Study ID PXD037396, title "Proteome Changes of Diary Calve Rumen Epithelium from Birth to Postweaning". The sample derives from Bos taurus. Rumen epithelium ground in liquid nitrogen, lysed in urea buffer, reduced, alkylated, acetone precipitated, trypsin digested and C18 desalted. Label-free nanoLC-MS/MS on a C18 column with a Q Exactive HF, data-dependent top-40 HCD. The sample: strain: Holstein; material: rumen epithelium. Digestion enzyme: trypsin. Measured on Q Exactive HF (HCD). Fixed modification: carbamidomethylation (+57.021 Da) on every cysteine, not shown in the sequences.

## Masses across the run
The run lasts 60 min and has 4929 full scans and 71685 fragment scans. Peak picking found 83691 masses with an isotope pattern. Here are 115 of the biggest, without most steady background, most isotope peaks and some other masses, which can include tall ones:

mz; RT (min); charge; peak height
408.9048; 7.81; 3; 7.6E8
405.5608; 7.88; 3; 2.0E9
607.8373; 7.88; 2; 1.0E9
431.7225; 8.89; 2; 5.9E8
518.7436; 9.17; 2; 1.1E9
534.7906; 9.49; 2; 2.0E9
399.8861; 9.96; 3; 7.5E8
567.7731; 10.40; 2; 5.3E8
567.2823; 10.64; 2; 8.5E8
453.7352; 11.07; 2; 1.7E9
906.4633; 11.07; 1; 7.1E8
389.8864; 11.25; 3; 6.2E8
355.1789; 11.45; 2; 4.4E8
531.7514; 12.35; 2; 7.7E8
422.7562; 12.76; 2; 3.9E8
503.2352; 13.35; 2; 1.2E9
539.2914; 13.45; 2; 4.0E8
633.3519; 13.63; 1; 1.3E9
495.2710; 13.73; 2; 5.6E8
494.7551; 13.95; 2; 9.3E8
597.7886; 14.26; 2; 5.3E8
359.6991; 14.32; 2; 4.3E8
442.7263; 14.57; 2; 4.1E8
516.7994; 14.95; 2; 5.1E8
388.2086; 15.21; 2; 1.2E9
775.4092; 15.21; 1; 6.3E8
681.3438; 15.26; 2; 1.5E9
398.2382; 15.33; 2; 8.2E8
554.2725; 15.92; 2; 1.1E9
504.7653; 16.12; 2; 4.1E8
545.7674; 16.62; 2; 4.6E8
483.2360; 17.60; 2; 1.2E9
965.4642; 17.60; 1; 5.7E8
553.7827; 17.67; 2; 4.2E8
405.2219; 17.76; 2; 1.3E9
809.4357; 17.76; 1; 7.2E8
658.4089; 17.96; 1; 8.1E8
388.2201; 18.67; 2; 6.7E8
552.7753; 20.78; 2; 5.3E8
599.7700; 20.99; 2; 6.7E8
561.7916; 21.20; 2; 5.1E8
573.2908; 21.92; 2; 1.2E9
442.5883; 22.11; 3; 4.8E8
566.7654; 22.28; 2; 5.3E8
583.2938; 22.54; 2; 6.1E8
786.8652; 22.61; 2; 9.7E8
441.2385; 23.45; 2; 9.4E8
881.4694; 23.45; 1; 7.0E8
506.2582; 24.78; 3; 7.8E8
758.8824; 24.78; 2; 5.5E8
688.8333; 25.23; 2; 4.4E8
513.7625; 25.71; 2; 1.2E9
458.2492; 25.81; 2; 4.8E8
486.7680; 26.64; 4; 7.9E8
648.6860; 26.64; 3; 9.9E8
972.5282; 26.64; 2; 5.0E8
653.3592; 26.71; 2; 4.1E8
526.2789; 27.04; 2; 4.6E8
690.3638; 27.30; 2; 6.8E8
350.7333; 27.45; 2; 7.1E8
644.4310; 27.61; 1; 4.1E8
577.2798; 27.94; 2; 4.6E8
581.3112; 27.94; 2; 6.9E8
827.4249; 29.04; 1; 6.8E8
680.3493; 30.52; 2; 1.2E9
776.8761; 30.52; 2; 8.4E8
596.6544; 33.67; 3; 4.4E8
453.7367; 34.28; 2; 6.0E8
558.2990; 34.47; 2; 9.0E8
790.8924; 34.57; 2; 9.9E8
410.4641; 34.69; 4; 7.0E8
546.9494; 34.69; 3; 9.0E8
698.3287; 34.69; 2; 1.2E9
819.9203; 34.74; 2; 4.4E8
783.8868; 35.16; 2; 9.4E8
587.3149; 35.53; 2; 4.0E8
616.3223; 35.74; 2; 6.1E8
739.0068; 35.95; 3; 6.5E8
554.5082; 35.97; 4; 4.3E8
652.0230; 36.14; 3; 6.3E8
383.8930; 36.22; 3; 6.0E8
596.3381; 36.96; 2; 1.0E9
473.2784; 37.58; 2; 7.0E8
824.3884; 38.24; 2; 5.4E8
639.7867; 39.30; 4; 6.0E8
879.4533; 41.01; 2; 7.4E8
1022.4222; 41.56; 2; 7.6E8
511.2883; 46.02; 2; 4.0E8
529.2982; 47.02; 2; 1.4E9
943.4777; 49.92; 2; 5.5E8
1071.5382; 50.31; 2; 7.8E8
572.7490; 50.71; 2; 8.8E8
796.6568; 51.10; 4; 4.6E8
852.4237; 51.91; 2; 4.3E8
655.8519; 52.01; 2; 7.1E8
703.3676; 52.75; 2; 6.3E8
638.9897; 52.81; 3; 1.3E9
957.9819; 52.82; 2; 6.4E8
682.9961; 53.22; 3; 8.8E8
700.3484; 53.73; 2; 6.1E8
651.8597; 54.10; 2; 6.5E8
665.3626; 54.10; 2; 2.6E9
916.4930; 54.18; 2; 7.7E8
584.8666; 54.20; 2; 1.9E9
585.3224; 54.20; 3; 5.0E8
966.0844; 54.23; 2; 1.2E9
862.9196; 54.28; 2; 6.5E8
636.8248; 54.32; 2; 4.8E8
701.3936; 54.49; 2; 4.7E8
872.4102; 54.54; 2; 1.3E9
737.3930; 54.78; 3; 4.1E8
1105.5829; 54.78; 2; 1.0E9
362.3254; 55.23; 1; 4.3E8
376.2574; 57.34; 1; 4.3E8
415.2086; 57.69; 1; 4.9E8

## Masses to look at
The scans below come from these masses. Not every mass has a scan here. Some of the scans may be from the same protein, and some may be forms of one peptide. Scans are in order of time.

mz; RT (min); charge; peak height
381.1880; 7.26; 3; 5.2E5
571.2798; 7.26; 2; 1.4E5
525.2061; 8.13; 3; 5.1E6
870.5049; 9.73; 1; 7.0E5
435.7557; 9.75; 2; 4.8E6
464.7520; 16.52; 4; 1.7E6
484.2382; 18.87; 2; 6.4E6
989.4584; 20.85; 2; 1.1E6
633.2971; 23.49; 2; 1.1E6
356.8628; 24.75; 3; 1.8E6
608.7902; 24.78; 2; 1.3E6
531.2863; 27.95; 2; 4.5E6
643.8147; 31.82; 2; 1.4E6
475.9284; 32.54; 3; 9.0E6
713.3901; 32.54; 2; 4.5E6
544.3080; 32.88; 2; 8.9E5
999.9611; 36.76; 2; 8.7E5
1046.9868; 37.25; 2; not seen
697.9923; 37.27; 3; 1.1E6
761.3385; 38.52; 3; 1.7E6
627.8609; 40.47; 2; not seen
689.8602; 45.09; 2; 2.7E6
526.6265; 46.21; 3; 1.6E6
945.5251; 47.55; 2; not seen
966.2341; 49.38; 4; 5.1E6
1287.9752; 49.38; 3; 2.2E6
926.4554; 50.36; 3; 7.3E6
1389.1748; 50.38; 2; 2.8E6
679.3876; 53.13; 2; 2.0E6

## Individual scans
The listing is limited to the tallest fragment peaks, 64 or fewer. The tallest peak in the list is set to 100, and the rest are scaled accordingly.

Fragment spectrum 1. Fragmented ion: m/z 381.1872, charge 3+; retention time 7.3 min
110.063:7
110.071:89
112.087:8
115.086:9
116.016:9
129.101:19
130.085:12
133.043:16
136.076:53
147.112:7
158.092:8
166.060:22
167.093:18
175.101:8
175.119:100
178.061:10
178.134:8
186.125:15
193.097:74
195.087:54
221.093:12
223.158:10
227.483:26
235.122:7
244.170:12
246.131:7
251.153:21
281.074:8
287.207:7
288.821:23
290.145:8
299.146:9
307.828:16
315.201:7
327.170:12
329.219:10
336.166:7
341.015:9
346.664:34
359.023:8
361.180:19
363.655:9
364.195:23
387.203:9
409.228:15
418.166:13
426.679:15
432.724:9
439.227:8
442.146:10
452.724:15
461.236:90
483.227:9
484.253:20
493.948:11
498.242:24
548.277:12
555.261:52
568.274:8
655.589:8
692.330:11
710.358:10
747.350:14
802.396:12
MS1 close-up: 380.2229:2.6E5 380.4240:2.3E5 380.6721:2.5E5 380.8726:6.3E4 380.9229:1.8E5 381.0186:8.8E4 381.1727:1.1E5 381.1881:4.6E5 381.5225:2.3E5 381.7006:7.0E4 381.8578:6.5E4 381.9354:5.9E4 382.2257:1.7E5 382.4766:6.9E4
Best hit: GYGHSRPPDR (99%)
Fragment matches:
110.071 H immonium
112.087 R-NH3 immonium
136.076 Y immonium
158.092 y1-NH3
167.093 GH-CO internal
175.119 y1
193.097 a2
195.087 GH internal
221.093 b2
288.821 y7^3
290.145 y2
307.828 y8^3
364.195 y6^2
387.203 y3
432.724 y7^2
452.724 y8-NH3^2
461.236 y8^2
484.253 y4
710.358 y6-NH3

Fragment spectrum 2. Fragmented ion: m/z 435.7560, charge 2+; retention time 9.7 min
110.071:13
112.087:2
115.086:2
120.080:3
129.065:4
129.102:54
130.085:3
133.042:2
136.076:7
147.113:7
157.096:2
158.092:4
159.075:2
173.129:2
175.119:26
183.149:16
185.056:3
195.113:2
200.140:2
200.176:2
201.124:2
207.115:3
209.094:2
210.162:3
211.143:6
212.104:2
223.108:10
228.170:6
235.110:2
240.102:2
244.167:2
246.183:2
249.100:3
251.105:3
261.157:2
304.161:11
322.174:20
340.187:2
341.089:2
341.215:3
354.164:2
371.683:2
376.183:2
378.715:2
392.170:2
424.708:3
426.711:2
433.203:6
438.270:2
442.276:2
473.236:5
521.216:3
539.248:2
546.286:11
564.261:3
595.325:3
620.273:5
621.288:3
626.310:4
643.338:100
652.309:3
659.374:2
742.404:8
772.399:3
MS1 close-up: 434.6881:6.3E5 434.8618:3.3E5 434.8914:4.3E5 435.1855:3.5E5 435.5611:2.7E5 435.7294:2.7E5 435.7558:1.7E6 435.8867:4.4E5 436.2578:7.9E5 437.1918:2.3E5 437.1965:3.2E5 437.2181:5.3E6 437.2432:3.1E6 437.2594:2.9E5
Best hit: KVPLEER (99%)
Fragment matches:
112.087 R-NH3 immonium
158.092 y1-NH3
175.119 y1
200.176 a2
210.162 b2-H2O
211.143 b2-NH3
228.170 b2
304.161 y2
322.174 y5^2
340.187 b6-NH3^2
433.203 y3
546.286 y4
626.310 y5-NH3
643.338 y5
742.404 y6

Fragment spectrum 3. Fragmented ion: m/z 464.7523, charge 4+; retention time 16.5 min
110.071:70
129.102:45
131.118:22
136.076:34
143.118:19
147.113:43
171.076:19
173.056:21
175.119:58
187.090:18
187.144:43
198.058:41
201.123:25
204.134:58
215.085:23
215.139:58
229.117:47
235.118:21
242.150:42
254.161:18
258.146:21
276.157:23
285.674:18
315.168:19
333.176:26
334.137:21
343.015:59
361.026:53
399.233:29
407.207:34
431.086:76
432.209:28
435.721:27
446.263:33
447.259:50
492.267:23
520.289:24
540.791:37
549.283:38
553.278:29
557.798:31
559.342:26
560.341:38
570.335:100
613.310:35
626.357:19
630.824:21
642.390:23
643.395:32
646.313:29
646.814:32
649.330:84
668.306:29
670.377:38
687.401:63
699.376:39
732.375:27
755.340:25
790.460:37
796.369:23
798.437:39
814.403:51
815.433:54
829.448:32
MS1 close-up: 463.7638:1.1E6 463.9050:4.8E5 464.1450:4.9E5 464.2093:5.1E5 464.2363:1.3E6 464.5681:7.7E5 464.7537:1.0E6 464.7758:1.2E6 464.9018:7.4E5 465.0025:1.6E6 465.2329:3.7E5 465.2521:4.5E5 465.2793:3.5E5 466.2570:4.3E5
Best hit: RPHGDIHGINQALGATAK (99%)
Fragment matches:
110.071 H immonium
129.102 y1-H2O
147.113 y1
201.123 y2-NH3
254.161 b2
407.207 b7^2
435.721 b8^2
447.259 y5
492.267 b9^2
549.283 b10^2
560.341 y6
613.310 b11^2

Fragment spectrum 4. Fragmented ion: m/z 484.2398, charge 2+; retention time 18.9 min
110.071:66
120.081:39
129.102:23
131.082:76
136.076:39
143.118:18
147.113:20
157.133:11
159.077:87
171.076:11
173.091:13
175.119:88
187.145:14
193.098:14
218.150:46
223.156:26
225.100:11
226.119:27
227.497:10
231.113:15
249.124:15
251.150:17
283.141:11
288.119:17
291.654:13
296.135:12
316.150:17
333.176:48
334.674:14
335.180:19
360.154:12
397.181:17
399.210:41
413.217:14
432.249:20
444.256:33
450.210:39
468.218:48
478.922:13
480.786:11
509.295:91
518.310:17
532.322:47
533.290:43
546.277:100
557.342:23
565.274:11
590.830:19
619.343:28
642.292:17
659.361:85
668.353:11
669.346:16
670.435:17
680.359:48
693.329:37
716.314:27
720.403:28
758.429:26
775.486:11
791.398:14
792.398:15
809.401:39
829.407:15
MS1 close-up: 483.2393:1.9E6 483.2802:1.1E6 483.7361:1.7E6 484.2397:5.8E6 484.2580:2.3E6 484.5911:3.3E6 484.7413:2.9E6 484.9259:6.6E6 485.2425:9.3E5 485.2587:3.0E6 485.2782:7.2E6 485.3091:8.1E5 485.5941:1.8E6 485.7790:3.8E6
Best hit: SAEFTVDAK (99%)
Fragment matches:
120.081 F immonium
129.102 y1-H2O
131.082 a2
147.113 y1
159.077 b2
218.150 y2
288.119 b3
316.150 y3-NH3
333.176 y3
432.249 y4
533.290 y5
680.359 y6
791.398 y7-H2O
809.401 y7

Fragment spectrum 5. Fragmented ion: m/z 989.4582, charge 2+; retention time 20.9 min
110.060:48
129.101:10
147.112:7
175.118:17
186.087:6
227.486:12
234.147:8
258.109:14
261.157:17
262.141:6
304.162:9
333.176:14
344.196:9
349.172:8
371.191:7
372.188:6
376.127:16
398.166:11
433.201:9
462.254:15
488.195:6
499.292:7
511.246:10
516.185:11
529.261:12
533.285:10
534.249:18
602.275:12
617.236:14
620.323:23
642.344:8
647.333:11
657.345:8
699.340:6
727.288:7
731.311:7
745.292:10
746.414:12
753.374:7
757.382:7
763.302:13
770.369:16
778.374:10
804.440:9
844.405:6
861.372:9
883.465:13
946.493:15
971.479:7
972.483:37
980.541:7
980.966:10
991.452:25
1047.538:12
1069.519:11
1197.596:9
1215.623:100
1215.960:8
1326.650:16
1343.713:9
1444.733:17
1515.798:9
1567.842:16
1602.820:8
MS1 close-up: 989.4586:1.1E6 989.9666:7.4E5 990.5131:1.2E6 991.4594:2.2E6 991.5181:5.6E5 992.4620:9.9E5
Best hit: CGGTSATQPATAETQAIADK (90%)
Fragment matches:
129.101 y1-H2O
147.112 y1
262.141 y2
333.176 y3
371.191 AIAD internal
376.127 b4
499.292 y5-H2O
516.185 b6-H2O
617.236 b7-H2O
745.292 b8-H2O
746.414 y7
763.302 b8
946.493 y9
980.966 precursor-NH3^2
1047.538 y10
1197.596 y12-H2O
1215.623 y12
1326.650 y13-NH3
1444.733 y14
1602.820 y16

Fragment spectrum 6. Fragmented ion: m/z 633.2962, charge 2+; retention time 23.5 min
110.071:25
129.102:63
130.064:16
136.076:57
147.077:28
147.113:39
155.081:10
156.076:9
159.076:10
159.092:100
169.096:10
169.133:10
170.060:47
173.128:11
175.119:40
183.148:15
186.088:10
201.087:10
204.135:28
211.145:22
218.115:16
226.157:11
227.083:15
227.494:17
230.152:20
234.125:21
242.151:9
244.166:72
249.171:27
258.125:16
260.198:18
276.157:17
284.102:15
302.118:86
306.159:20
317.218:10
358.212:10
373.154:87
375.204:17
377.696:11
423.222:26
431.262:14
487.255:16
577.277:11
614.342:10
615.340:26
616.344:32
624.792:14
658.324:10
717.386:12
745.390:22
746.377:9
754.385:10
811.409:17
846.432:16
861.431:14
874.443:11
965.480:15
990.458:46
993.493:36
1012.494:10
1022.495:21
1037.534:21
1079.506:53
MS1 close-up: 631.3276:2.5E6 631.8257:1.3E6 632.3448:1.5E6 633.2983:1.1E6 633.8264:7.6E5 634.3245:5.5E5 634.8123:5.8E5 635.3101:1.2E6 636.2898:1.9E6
Best hit: WGGGYEGQNLGK (99%)
Fragment matches:
129.102 y1-H2O
136.076 Y immonium
147.113 y1
159.092 W immonium
204.135 y2
317.218 y3
431.262 y4
616.344 y6
624.792 precursor-NH3^2
745.390 y7
965.480 y9
1022.495 y10
1079.506 y11

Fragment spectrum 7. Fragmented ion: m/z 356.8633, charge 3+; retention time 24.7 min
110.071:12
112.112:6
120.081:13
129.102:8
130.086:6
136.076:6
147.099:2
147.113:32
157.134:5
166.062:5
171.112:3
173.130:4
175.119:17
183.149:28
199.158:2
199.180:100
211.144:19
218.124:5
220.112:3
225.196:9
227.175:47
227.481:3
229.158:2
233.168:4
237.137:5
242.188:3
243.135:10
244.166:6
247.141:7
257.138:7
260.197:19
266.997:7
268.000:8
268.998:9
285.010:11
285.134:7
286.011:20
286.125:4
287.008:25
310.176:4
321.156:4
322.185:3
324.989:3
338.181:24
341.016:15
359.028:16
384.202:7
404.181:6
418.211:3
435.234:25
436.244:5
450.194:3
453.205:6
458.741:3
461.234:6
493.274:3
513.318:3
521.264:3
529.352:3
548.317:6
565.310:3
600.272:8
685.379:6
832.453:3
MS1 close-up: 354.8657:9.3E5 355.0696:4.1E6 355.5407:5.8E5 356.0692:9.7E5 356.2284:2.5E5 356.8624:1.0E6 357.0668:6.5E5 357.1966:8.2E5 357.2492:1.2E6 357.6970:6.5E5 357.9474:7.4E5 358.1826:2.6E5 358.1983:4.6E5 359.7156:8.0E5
Best hit: VHFHLPYR (99%)
Fragment matches:
110.071 H immonium
120.081 F immonium
136.076 Y immonium
175.119 y1
218.124 y3^2
237.137 b2
321.156 y2-NH3
338.181 y2
384.202 b3
418.211 y3-NH3
435.234 y3
521.264 b4
548.317 y4
685.379 y5
832.453 y6

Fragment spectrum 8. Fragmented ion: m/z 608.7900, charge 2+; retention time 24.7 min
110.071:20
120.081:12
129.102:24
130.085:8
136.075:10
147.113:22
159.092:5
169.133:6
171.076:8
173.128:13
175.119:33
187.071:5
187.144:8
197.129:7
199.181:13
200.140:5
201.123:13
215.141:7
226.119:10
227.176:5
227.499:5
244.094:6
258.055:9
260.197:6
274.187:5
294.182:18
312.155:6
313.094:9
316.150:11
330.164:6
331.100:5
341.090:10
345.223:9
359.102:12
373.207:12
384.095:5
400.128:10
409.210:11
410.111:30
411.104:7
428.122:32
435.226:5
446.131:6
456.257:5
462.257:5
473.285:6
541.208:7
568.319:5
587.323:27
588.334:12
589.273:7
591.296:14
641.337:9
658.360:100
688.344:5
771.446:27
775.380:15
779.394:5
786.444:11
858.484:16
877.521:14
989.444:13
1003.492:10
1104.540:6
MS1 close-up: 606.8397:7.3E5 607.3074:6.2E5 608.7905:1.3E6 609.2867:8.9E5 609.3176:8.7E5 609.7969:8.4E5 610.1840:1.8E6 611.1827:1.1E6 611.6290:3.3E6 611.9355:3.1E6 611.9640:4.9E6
Best hit: CN[Ammonia-loss]TSIANQAVR (75%); alternatively something unlisted (25%)
Fragment matches:
175.119 y1
258.055 b2
274.187 y2
341.090 b3-H2O
345.223 y3
359.102 b3
373.207 TSIA internal
428.122 b4-H2O
446.131 b4
456.257 y4-NH3
473.285 y4
541.208 b5-H2O
587.323 y5
641.337 y6-NH3
658.360 y6
771.446 y7
858.484 y8

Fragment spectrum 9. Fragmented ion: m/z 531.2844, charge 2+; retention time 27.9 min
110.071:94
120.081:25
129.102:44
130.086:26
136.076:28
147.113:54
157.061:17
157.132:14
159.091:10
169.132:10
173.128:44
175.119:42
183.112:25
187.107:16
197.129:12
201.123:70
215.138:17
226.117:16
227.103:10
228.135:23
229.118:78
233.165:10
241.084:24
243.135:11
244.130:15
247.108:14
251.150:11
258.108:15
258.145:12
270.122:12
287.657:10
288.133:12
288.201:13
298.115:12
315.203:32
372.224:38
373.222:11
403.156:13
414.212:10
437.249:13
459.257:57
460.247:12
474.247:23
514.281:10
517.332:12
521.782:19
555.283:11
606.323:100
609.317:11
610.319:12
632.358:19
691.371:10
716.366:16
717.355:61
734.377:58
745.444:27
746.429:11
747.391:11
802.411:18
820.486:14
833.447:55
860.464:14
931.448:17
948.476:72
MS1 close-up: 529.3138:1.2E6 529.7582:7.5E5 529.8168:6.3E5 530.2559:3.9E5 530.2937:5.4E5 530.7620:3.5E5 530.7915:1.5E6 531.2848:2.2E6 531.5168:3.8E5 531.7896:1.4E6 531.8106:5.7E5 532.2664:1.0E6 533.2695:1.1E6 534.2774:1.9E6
Best hit: LDVQFSGPAK (99%)
Fragment matches:
120.081 F immonium
129.102 y1-H2O
130.086 y1-NH3
147.113 y1
201.123 a2
226.117 GPA internal
228.135 VQ internal
229.118 b2
315.203 y3
372.224 y4
459.257 y5
606.323 y6
716.366 y7-H2O
717.355 y7-NH3
734.377 y7
833.447 y8
931.448 y9-NH3
948.476 y9

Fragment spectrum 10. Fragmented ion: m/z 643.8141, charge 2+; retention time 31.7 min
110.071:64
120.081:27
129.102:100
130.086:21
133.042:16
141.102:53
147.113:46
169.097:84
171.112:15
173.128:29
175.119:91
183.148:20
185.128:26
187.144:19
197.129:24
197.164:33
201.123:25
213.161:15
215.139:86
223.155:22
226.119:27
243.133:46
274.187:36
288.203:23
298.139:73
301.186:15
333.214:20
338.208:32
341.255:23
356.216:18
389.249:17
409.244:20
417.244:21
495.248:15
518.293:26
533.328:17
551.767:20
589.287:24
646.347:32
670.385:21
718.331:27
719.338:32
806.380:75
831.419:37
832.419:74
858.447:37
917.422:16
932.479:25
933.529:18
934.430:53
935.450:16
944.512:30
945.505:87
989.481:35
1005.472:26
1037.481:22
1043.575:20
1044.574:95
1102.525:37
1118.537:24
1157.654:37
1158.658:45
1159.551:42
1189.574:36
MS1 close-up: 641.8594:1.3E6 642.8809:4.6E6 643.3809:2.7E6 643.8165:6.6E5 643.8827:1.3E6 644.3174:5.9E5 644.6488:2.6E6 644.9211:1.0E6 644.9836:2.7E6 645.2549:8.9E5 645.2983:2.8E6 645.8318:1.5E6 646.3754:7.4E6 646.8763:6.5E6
Best hit: PAEMGMHTVSVK (99%)
Fragment matches:
110.071 H immonium
129.102 y1-H2O
130.086 y1-NH3
141.102 a2
147.113 y1
169.097 b2
298.139 b3
333.214 y3
495.248 y9^2
533.328 y5
670.385 y6
858.447 y8
989.481 y9
1118.537 y10
1189.574 y11

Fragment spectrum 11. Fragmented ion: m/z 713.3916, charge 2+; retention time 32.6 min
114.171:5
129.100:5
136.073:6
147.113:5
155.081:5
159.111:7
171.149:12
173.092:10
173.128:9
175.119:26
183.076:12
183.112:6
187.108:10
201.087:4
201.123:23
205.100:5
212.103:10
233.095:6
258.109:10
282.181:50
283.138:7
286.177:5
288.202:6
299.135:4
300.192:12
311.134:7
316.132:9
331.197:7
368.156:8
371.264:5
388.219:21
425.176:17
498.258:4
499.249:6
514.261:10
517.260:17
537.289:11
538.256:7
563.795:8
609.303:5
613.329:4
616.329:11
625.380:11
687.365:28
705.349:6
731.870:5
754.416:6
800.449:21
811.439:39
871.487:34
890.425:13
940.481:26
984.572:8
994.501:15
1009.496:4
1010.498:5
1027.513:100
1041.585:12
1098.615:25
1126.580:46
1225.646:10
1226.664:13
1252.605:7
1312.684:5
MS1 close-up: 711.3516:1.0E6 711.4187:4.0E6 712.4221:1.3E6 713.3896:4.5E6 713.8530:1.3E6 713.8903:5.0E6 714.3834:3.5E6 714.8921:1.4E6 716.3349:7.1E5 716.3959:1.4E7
Best hit: LSVVSEGESHLLR (99%)
Fragment matches:
159.111 SV-CO internal
173.128 a2
175.119 y1
183.112 b2-H2O
187.108 SV internal
201.123 b2
282.181 b3-H2O
286.177 SVV internal
288.202 y2
300.192 b3
514.261 y9^2
563.795 y10^2
613.329 y11^2
625.380 y5
754.416 y6
811.439 y7
940.481 y8
1009.496 y9-H2O
1010.498 y9-H2O M+1
1027.513 y9
1126.580 y10
1225.646 y11
1312.684 y12
Likely also present: EAGAGGLAIAVEGPSK, charge 2, m/z 713.88; its peaks: y1 147.113, b2 201.087, b3 258.109, y3 331.197, y4 388.219, y5 517.260, y6 616.329, y7 687.365, y8 800.449, y9 871.487, y10 984.572, y11 1041.585, y12 1098.615, y14 1226.664

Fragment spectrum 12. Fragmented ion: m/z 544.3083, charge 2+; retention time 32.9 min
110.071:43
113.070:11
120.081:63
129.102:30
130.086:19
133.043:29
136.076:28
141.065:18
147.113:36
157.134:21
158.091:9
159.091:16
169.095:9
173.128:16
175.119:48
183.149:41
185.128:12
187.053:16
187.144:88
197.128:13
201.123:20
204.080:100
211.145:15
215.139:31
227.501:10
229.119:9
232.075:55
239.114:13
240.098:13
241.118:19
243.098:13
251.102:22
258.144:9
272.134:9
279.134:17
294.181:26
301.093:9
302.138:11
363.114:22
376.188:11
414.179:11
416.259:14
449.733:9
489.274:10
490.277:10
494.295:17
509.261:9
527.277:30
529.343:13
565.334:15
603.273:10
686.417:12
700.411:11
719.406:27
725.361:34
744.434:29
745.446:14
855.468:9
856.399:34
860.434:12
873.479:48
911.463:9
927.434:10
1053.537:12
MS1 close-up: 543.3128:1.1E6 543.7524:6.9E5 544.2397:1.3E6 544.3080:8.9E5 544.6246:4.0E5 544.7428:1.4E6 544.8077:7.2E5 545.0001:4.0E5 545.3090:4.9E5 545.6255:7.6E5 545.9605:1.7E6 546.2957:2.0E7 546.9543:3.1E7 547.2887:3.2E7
Best hit: TLESQLAAVR (99%)
Fragment matches:
158.091 y1-NH3
175.119 y1
187.144 a2
197.128 b2-H2O
215.139 b2
416.259 y4
529.343 y5
744.434 y7
855.468 y8-H2O
873.479 y8

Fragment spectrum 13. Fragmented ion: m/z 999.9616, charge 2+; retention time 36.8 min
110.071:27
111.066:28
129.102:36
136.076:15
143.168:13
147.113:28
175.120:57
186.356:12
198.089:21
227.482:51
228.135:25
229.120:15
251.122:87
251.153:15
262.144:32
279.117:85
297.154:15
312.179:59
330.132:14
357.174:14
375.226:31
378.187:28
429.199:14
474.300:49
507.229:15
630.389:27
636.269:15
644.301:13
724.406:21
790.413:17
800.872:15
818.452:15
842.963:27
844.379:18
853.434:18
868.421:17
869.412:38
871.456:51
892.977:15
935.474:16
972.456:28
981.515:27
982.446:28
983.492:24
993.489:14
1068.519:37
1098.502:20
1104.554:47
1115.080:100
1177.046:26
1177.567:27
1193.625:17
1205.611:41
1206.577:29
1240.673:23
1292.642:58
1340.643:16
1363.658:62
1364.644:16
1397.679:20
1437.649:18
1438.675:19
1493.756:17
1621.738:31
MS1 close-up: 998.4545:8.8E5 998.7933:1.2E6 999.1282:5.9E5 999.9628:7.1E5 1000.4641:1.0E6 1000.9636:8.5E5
Best hit: MFVEEASTGQECGVVLDK (99%)
Fragment matches:
129.102 y1-H2O
147.113 y1
251.122 a2
262.144 y2
279.117 b2
330.132 EEA internal
375.226 y3
378.187 b3
429.199 VEEA internal
474.300 y4
507.229 b4
630.389 y6
636.269 b5
790.413 y7
1104.554 y10
1363.658 y13
1621.738 y15

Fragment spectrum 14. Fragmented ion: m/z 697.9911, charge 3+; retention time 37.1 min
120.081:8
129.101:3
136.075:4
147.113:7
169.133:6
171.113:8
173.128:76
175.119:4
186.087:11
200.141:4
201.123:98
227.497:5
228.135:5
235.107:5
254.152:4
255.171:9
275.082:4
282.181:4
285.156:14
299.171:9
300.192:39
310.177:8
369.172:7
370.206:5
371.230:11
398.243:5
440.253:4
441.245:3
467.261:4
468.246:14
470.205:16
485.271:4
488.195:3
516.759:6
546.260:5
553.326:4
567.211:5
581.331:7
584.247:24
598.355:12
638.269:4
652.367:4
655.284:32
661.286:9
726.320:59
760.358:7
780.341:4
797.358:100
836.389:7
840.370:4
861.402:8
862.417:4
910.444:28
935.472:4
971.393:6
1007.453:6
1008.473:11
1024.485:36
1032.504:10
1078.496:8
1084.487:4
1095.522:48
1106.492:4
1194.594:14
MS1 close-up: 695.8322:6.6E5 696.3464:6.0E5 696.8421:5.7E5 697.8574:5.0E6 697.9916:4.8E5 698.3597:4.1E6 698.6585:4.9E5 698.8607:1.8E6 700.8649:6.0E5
Best hit: MHSPQTSAMLFTVDNEAGR (90%)
Fragment matches:
120.081 F immonium
175.119 y1
546.260 y5
661.286 y6
760.358 y7
840.370 b8
861.402 y8
971.393 b9
1008.473 y9
1084.487 b10
Likely also present: SLVANLAAANCYK, charge 2, m/z 697.86; its peaks: y1 147.113, b2 201.123, b3 300.192, y2 310.177, b4 371.230, y3 470.205, b5 485.271, y4 584.247, b6 598.355, y5 655.284, y6 726.320, y7 797.358, y8 910.444, y9 1024.485, y10 1095.522, y11 1194.594

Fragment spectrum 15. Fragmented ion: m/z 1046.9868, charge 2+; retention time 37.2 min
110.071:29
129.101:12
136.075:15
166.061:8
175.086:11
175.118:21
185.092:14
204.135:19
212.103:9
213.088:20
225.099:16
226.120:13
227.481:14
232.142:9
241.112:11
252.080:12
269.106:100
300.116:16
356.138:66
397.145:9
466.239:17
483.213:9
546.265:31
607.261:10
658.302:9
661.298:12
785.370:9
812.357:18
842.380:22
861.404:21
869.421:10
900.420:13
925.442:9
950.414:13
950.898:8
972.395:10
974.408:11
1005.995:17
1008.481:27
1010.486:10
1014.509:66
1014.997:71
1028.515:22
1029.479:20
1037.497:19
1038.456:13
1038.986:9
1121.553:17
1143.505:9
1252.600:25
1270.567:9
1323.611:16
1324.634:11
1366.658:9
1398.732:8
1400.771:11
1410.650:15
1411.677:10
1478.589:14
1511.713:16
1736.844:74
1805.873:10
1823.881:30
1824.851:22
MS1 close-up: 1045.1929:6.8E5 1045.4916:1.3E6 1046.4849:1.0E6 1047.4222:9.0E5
Best hit: MHSPQTSAMLFTVDNEAGR picked at isotope +1 (98%)
Fragment matches:
110.071 H immonium
175.118 y1
185.092 SP internal
225.099 HS internal
226.120 PQ internal
232.142 y2
241.112 a2
269.106 b2
356.138 b3
546.265 y5
658.302 b12-NH3^2
661.298 y6
861.404 y8
950.414 b18-H2O^2
950.898 b18-NH3^2
1008.481 y9
1037.497 precursor-H2O^2
1121.553 y10
1252.600 y11
1323.611 y12
1410.650 y13
1511.713 y14
1736.844 y16
1805.873 y17-H2O
1823.881 y17

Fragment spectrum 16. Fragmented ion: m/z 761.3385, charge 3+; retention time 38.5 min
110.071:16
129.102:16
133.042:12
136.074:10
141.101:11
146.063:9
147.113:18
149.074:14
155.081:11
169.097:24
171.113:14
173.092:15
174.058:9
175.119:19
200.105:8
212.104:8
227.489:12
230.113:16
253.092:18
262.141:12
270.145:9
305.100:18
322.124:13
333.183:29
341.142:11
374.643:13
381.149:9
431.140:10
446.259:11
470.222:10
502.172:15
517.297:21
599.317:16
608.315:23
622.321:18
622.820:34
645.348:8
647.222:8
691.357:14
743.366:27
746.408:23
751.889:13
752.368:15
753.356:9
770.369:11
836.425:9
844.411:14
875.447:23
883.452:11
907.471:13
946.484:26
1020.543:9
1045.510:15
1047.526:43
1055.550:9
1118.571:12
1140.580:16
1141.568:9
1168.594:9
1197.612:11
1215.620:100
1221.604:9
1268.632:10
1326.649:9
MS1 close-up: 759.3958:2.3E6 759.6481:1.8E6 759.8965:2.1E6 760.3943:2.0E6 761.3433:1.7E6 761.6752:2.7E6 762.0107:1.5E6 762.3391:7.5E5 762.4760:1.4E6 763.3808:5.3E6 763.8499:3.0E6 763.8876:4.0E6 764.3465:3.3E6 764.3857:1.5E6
Against scan 5, the neutral mass is about 304.09 Da heavier. Recurring here: that scan's y1, y2, y3, y7, y9, y10 and y12.
Best hit: [Acetyl]-MMCGGTSATQPATAETQAIADK (99%)
Fragment matches:
129.102 y1-H2O
133.042 C(cam) immonium
141.101 PA-CO internal
146.063 a1
147.113 y1
155.081 AT-H2O internal
169.097 PA internal
173.092 AT internal
174.058 b1
200.105 QA internal
212.104 TQ-H2O internal
230.113 TQ internal
262.141 y2
270.145 PAT internal
305.100 b2
333.183 y3
446.259 y4
470.222 PATAE internal
517.297 y5
599.317 y12-H2O^2
608.315 y12^2
645.348 y6
746.408 y7
875.447 y8
946.484 y9
1047.526 y10
1118.571 y11
1197.612 y12-H2O
1215.620 y12
1326.649 y13-NH3

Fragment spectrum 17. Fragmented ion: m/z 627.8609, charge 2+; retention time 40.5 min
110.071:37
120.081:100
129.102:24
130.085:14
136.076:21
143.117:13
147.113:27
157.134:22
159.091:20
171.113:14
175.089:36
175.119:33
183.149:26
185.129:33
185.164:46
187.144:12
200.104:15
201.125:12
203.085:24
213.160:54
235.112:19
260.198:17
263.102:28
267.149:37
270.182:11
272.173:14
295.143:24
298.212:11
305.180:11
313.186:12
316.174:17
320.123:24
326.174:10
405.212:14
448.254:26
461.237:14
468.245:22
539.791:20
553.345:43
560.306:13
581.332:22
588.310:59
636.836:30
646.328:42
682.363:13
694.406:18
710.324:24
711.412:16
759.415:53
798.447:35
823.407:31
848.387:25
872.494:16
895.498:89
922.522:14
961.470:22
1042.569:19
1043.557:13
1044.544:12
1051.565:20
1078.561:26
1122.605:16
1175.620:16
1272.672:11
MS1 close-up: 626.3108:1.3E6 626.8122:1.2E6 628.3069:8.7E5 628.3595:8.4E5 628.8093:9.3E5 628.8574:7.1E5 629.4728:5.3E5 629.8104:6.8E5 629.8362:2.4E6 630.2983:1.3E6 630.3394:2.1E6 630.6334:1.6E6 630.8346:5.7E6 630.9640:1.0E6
Best hit: VLFPSGTPLPAR (99%)
Fragment matches:
120.081 F immonium
175.119 y1
185.164 a2
213.160 b2
448.254 y9^2
553.345 y5
711.412 y7
798.447 y8
895.498 y9
1042.569 y10

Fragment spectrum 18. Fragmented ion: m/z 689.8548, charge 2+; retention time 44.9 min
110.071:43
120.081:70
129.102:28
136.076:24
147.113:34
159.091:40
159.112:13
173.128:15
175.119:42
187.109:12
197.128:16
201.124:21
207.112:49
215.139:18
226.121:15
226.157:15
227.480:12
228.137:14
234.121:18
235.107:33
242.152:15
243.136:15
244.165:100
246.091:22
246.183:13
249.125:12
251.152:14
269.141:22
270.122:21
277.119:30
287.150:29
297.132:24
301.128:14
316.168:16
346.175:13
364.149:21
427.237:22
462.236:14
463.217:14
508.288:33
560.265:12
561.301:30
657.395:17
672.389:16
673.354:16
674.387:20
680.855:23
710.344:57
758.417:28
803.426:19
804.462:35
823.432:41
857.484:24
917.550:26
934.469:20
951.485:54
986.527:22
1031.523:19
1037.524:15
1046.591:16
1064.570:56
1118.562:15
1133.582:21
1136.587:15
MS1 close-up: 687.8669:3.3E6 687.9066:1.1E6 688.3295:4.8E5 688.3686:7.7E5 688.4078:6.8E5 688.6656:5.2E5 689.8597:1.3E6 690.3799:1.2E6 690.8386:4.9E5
Best hit: QWIQISDAVYR (99%)
Fragment matches:
136.076 Y immonium
159.091 W immonium
175.119 y1
287.150 a2
297.132 b2-H2O
508.288 y4
680.855 precursor-H2O^2
710.344 y6
823.432 y7
934.469 y8-NH3
951.485 y8
1064.570 y9

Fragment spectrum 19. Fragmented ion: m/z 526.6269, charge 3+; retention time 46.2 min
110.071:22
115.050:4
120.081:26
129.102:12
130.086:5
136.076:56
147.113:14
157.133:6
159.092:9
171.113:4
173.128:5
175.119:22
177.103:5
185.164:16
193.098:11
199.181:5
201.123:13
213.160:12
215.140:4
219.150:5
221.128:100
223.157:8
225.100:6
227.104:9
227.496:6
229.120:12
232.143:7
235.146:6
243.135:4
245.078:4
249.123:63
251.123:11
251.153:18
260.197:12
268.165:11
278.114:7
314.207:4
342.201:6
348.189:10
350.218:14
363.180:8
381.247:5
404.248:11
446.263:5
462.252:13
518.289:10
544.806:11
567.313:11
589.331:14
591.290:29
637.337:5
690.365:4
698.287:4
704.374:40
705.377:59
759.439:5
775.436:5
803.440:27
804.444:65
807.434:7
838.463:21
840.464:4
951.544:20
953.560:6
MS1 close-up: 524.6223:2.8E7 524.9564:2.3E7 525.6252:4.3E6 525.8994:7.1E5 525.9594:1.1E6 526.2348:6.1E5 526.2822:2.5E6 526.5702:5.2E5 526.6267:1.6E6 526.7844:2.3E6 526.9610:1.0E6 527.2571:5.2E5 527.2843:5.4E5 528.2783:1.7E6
Best hit: GGYVLHIGTLYGSLK (99%)
Fragment matches:
110.071 H immonium
115.050 b2
129.102 y1-H2O
130.086 y1-NH3
136.076 Y immonium
147.113 y1
260.197 y2
278.114 b3
350.218 VLH internal
404.248 y4
544.806 y10^2
567.313 y5
838.463 y8
951.544 y9
Likely also present: TFVLEVMGR, charge 2, m/z 526.28; its peaks: y1 175.119, b2 249.123, b3 348.189, y3 363.180, y5 591.290, y6 704.374, y7 803.440

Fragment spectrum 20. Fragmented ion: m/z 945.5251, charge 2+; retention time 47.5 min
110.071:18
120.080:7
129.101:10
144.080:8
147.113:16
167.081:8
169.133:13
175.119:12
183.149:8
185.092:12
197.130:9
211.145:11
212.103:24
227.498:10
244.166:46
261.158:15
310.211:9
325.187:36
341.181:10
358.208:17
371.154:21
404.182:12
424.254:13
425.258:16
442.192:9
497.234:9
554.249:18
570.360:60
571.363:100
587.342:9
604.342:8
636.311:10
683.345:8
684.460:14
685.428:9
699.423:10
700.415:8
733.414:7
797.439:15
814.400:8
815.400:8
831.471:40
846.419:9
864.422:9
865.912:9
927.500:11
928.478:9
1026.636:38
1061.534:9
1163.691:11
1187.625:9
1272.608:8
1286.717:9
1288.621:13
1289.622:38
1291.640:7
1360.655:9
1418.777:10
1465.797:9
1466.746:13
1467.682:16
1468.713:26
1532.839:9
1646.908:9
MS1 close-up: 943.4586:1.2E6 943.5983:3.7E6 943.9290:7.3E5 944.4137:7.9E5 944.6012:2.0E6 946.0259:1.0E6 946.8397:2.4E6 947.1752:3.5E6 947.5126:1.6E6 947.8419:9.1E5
Best hit: IDPVSNTHPLLVFVNPK (99%)
Fragment matches:
110.071 H immonium
120.080 F immonium
129.101 y1-H2O
147.113 y1
244.166 y2
341.181 y3-NH3
358.208 y3
604.342 y5
636.311 PVSNTH internal
733.414 y13^2
831.471 y15^2
846.419 b8-H2O
864.422 b8
1026.636 y9
1163.691 y10
1187.625 b11
1286.717 b12
1465.797 y13
1532.839 b14
1646.908 b15

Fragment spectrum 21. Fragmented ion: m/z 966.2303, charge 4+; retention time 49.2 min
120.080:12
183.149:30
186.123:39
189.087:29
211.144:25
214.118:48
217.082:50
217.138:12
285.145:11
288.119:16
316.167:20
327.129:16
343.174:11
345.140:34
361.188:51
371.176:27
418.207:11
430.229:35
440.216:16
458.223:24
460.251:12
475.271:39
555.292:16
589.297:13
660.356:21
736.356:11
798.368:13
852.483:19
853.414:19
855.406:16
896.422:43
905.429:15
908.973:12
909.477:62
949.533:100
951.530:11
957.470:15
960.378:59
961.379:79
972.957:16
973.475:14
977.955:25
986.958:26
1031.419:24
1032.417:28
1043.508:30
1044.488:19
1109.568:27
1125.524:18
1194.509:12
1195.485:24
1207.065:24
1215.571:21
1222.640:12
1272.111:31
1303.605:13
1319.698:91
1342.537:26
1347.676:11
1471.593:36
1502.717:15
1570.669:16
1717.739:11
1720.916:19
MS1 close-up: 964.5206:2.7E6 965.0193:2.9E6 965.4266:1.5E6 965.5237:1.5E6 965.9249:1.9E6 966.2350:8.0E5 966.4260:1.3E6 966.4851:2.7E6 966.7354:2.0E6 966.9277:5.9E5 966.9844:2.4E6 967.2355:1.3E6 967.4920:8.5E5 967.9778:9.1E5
Best hit: SEAGLPAEVHIQDHGDGTHTITYIPLCPGAYTVTIK (90%)
Fragment matches:
189.087 a2
217.082 b2
288.119 b3
327.129 b4-H2O
345.140 b4
371.176 PLC internal
430.229 a5
440.216 b5-H2O
458.223 b5
475.271 y9^2
555.292 y10^2
589.297 PGAYTV internal
660.356 y12^2
852.483 y8
949.533 y9
973.475 b10-H2O
1109.568 y10
1125.524 b22-NH3^2
1207.065 b23-NH3^2
1215.571 b23^2
1222.640 y11
1272.111 b24^2
1319.698 y12

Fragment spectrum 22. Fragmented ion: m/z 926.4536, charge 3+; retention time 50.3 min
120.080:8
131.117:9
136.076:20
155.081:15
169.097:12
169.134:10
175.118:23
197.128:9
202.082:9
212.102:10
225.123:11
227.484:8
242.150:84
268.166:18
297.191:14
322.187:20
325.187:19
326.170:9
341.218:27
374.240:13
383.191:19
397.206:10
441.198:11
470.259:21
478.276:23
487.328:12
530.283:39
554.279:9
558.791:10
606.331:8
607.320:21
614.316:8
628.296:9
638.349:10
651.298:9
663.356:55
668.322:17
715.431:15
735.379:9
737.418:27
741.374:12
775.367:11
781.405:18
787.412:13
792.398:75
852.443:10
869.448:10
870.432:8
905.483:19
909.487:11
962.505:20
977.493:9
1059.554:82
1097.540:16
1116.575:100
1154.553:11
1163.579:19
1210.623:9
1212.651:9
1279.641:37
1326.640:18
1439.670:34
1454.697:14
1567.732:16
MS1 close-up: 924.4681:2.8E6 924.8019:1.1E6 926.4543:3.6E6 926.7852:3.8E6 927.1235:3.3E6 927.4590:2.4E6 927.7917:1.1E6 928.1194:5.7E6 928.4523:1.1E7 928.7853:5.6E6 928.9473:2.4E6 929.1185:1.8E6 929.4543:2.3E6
Best hit: LQVEPAVDTSGIQCYGPGIEGQGVFR (99%)
Fragment matches:
120.080 F immonium
136.076 Y immonium
155.081 GP internal
169.097 PA internal
175.118 y1
212.102 GPG internal
225.123 b2-NH3
242.150 b2
268.166 PAV internal
322.187 y2
325.187 GPGI internal
326.170 VEP internal
341.218 b3
383.191 PAVD internal
397.206 VEPA internal
470.259 b4
478.276 y4
530.283 y10^2
558.791 y11^2
606.331 y5
638.349 b6
663.356 y6
737.418 b7
775.367 y7-NH3
792.398 y7
852.443 b8
905.483 y8
962.505 y9
1059.554 y10
1097.540 b11
1116.575 y11
1154.553 y22^2
1210.623 b12
1279.641 y12
1439.670 y13
1567.732 y14

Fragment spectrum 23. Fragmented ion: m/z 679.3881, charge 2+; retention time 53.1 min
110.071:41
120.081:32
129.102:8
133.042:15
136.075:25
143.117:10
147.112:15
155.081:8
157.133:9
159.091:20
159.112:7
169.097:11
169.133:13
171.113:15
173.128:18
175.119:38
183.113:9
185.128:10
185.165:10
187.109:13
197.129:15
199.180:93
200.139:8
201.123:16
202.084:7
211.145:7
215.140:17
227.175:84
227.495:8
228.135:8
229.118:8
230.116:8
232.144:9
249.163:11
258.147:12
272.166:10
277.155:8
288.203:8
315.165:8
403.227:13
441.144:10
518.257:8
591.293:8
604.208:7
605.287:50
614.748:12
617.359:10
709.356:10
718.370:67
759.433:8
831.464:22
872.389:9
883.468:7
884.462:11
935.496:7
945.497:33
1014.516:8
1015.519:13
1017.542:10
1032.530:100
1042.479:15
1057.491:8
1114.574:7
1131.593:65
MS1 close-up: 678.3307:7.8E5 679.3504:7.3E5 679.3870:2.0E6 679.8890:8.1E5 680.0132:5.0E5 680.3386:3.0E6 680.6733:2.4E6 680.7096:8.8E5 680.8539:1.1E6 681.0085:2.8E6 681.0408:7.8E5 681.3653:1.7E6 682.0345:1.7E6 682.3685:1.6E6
Best hit: LLVSNLISDVER (99%)
Fragment matches:
159.112 VS-CO internal
169.097 VS-H2O internal
173.128 IS-CO internal
175.119 y1
183.113 IS-H2O internal
187.109 VS internal
199.180 a2
200.139 NL-CO internal
201.123 IS internal
227.175 b2
228.135 NL internal
229.118 VE internal
315.165 SNL internal
403.227 y3
518.257 y4
605.287 y5
718.370 y6
831.464 y7
945.497 y8
1014.516 y9-H2O
1032.530 y9
1114.574 y10-NH3
1131.593 y10

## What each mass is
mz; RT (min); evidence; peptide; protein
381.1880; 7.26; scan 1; GYGHSRPPDR; BPHL
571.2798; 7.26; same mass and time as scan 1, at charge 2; GYGHSRPPDR; BPHL
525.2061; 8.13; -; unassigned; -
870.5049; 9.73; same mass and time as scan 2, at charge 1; KVPLEER; NIBAN2
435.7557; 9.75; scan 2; KVPLEER; NIBAN2
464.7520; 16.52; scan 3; RPHGDIHGINQALGATAK; DGKA
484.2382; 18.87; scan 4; SAEFTVDAK; FLNA
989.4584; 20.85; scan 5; CGGTSATQPATAETQAIADK; CSTB
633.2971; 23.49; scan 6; WGGGYEGQNLGK; DGKA
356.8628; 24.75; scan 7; VHFHLPYR; ZC3HAV1
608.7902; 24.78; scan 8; CN[Ammonia-loss]TSIANQAVR (uncertain); PDLIM2, if the peptide is right
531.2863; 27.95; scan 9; LDVQFSGPAK; FLNA
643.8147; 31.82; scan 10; PAEMGMHTVSVK; FLNA
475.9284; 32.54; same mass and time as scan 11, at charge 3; LSVVSEGESHLLR; PDLIM2
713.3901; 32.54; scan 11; LSVVSEGESHLLR; PDLIM2
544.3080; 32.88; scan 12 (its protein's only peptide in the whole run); TLESQLAAVR; CC2D1B (rests on one peptide)
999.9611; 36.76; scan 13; MFVEEASTGQECGVVLDK; AARS1
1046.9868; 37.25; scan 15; MHSPQTSAMLFTVDNEAGR picked at isotope +1; AARS1
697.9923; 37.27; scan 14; MHSPQTSAMLFTVDNEAGR; AARS1
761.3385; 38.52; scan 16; [Acetyl]-MMCGGTSATQPATAETQAIADK; CSTB
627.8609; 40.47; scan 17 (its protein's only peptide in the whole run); VLFPSGTPLPAR; HSPA14 (rests on one peptide)
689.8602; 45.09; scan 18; QWIQISDAVYR; NIBAN2
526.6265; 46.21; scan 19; GGYVLHIGTLYGSLK; AARS1
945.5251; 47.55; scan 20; IDPVSNTHPLLVFVNPK; DGKA
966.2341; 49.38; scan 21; SEAGLPAEVHIQDHGDGTHTITYIPLCPGAYTVTIK; FLNA
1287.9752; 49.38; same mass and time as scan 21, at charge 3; SEAGLPAEVHIQDHGDGTHTITYIPLCPGAYTVTIK; FLNA
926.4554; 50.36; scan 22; LQVEPAVDTSGIQCYGPGIEGQGVFR; FLNA
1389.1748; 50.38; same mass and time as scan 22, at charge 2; LQVEPAVDTSGIQCYGPGIEGQGVFR; FLNA
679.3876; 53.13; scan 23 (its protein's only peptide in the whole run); LLVSNLISDVER; TRIM5 (rests on one peptide)

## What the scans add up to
- Scans 2 and 18: 2 peptides of Protein Niban 2 (NIBAN2, A0AAA9RW37). These scans cover residues 202-208 and 407-417 of its 885 residues.
- Scans 3, 6 and 20: 3 peptides of Diacylglycerol kinase alpha (DGKA, A0JN54). These scans cover residues 367-383, 472-483 and 616-633 of its 734 residues.
- Scans 4, 9, 10, 21 and 22: 5 peptides of Filamin A (FLNA, F1N169). These scans cover residues 692-700, 907-916, 1199-1234, 1247-1272 and 2204-2215 of its 2647 residues.
- Scans 5 and 16: 2 peptides of Cystatin-B (CSTB, P25417). These scans cover residues 1-22 of its 98 residues.
- Scans 13, 14, 15 and 19: 3 peptides of Alanine--tRNA ligase (AARS1, A0AAA9T5V4). These scans cover residues 581-598, 637-651 and 947-965 of its 1035 residues.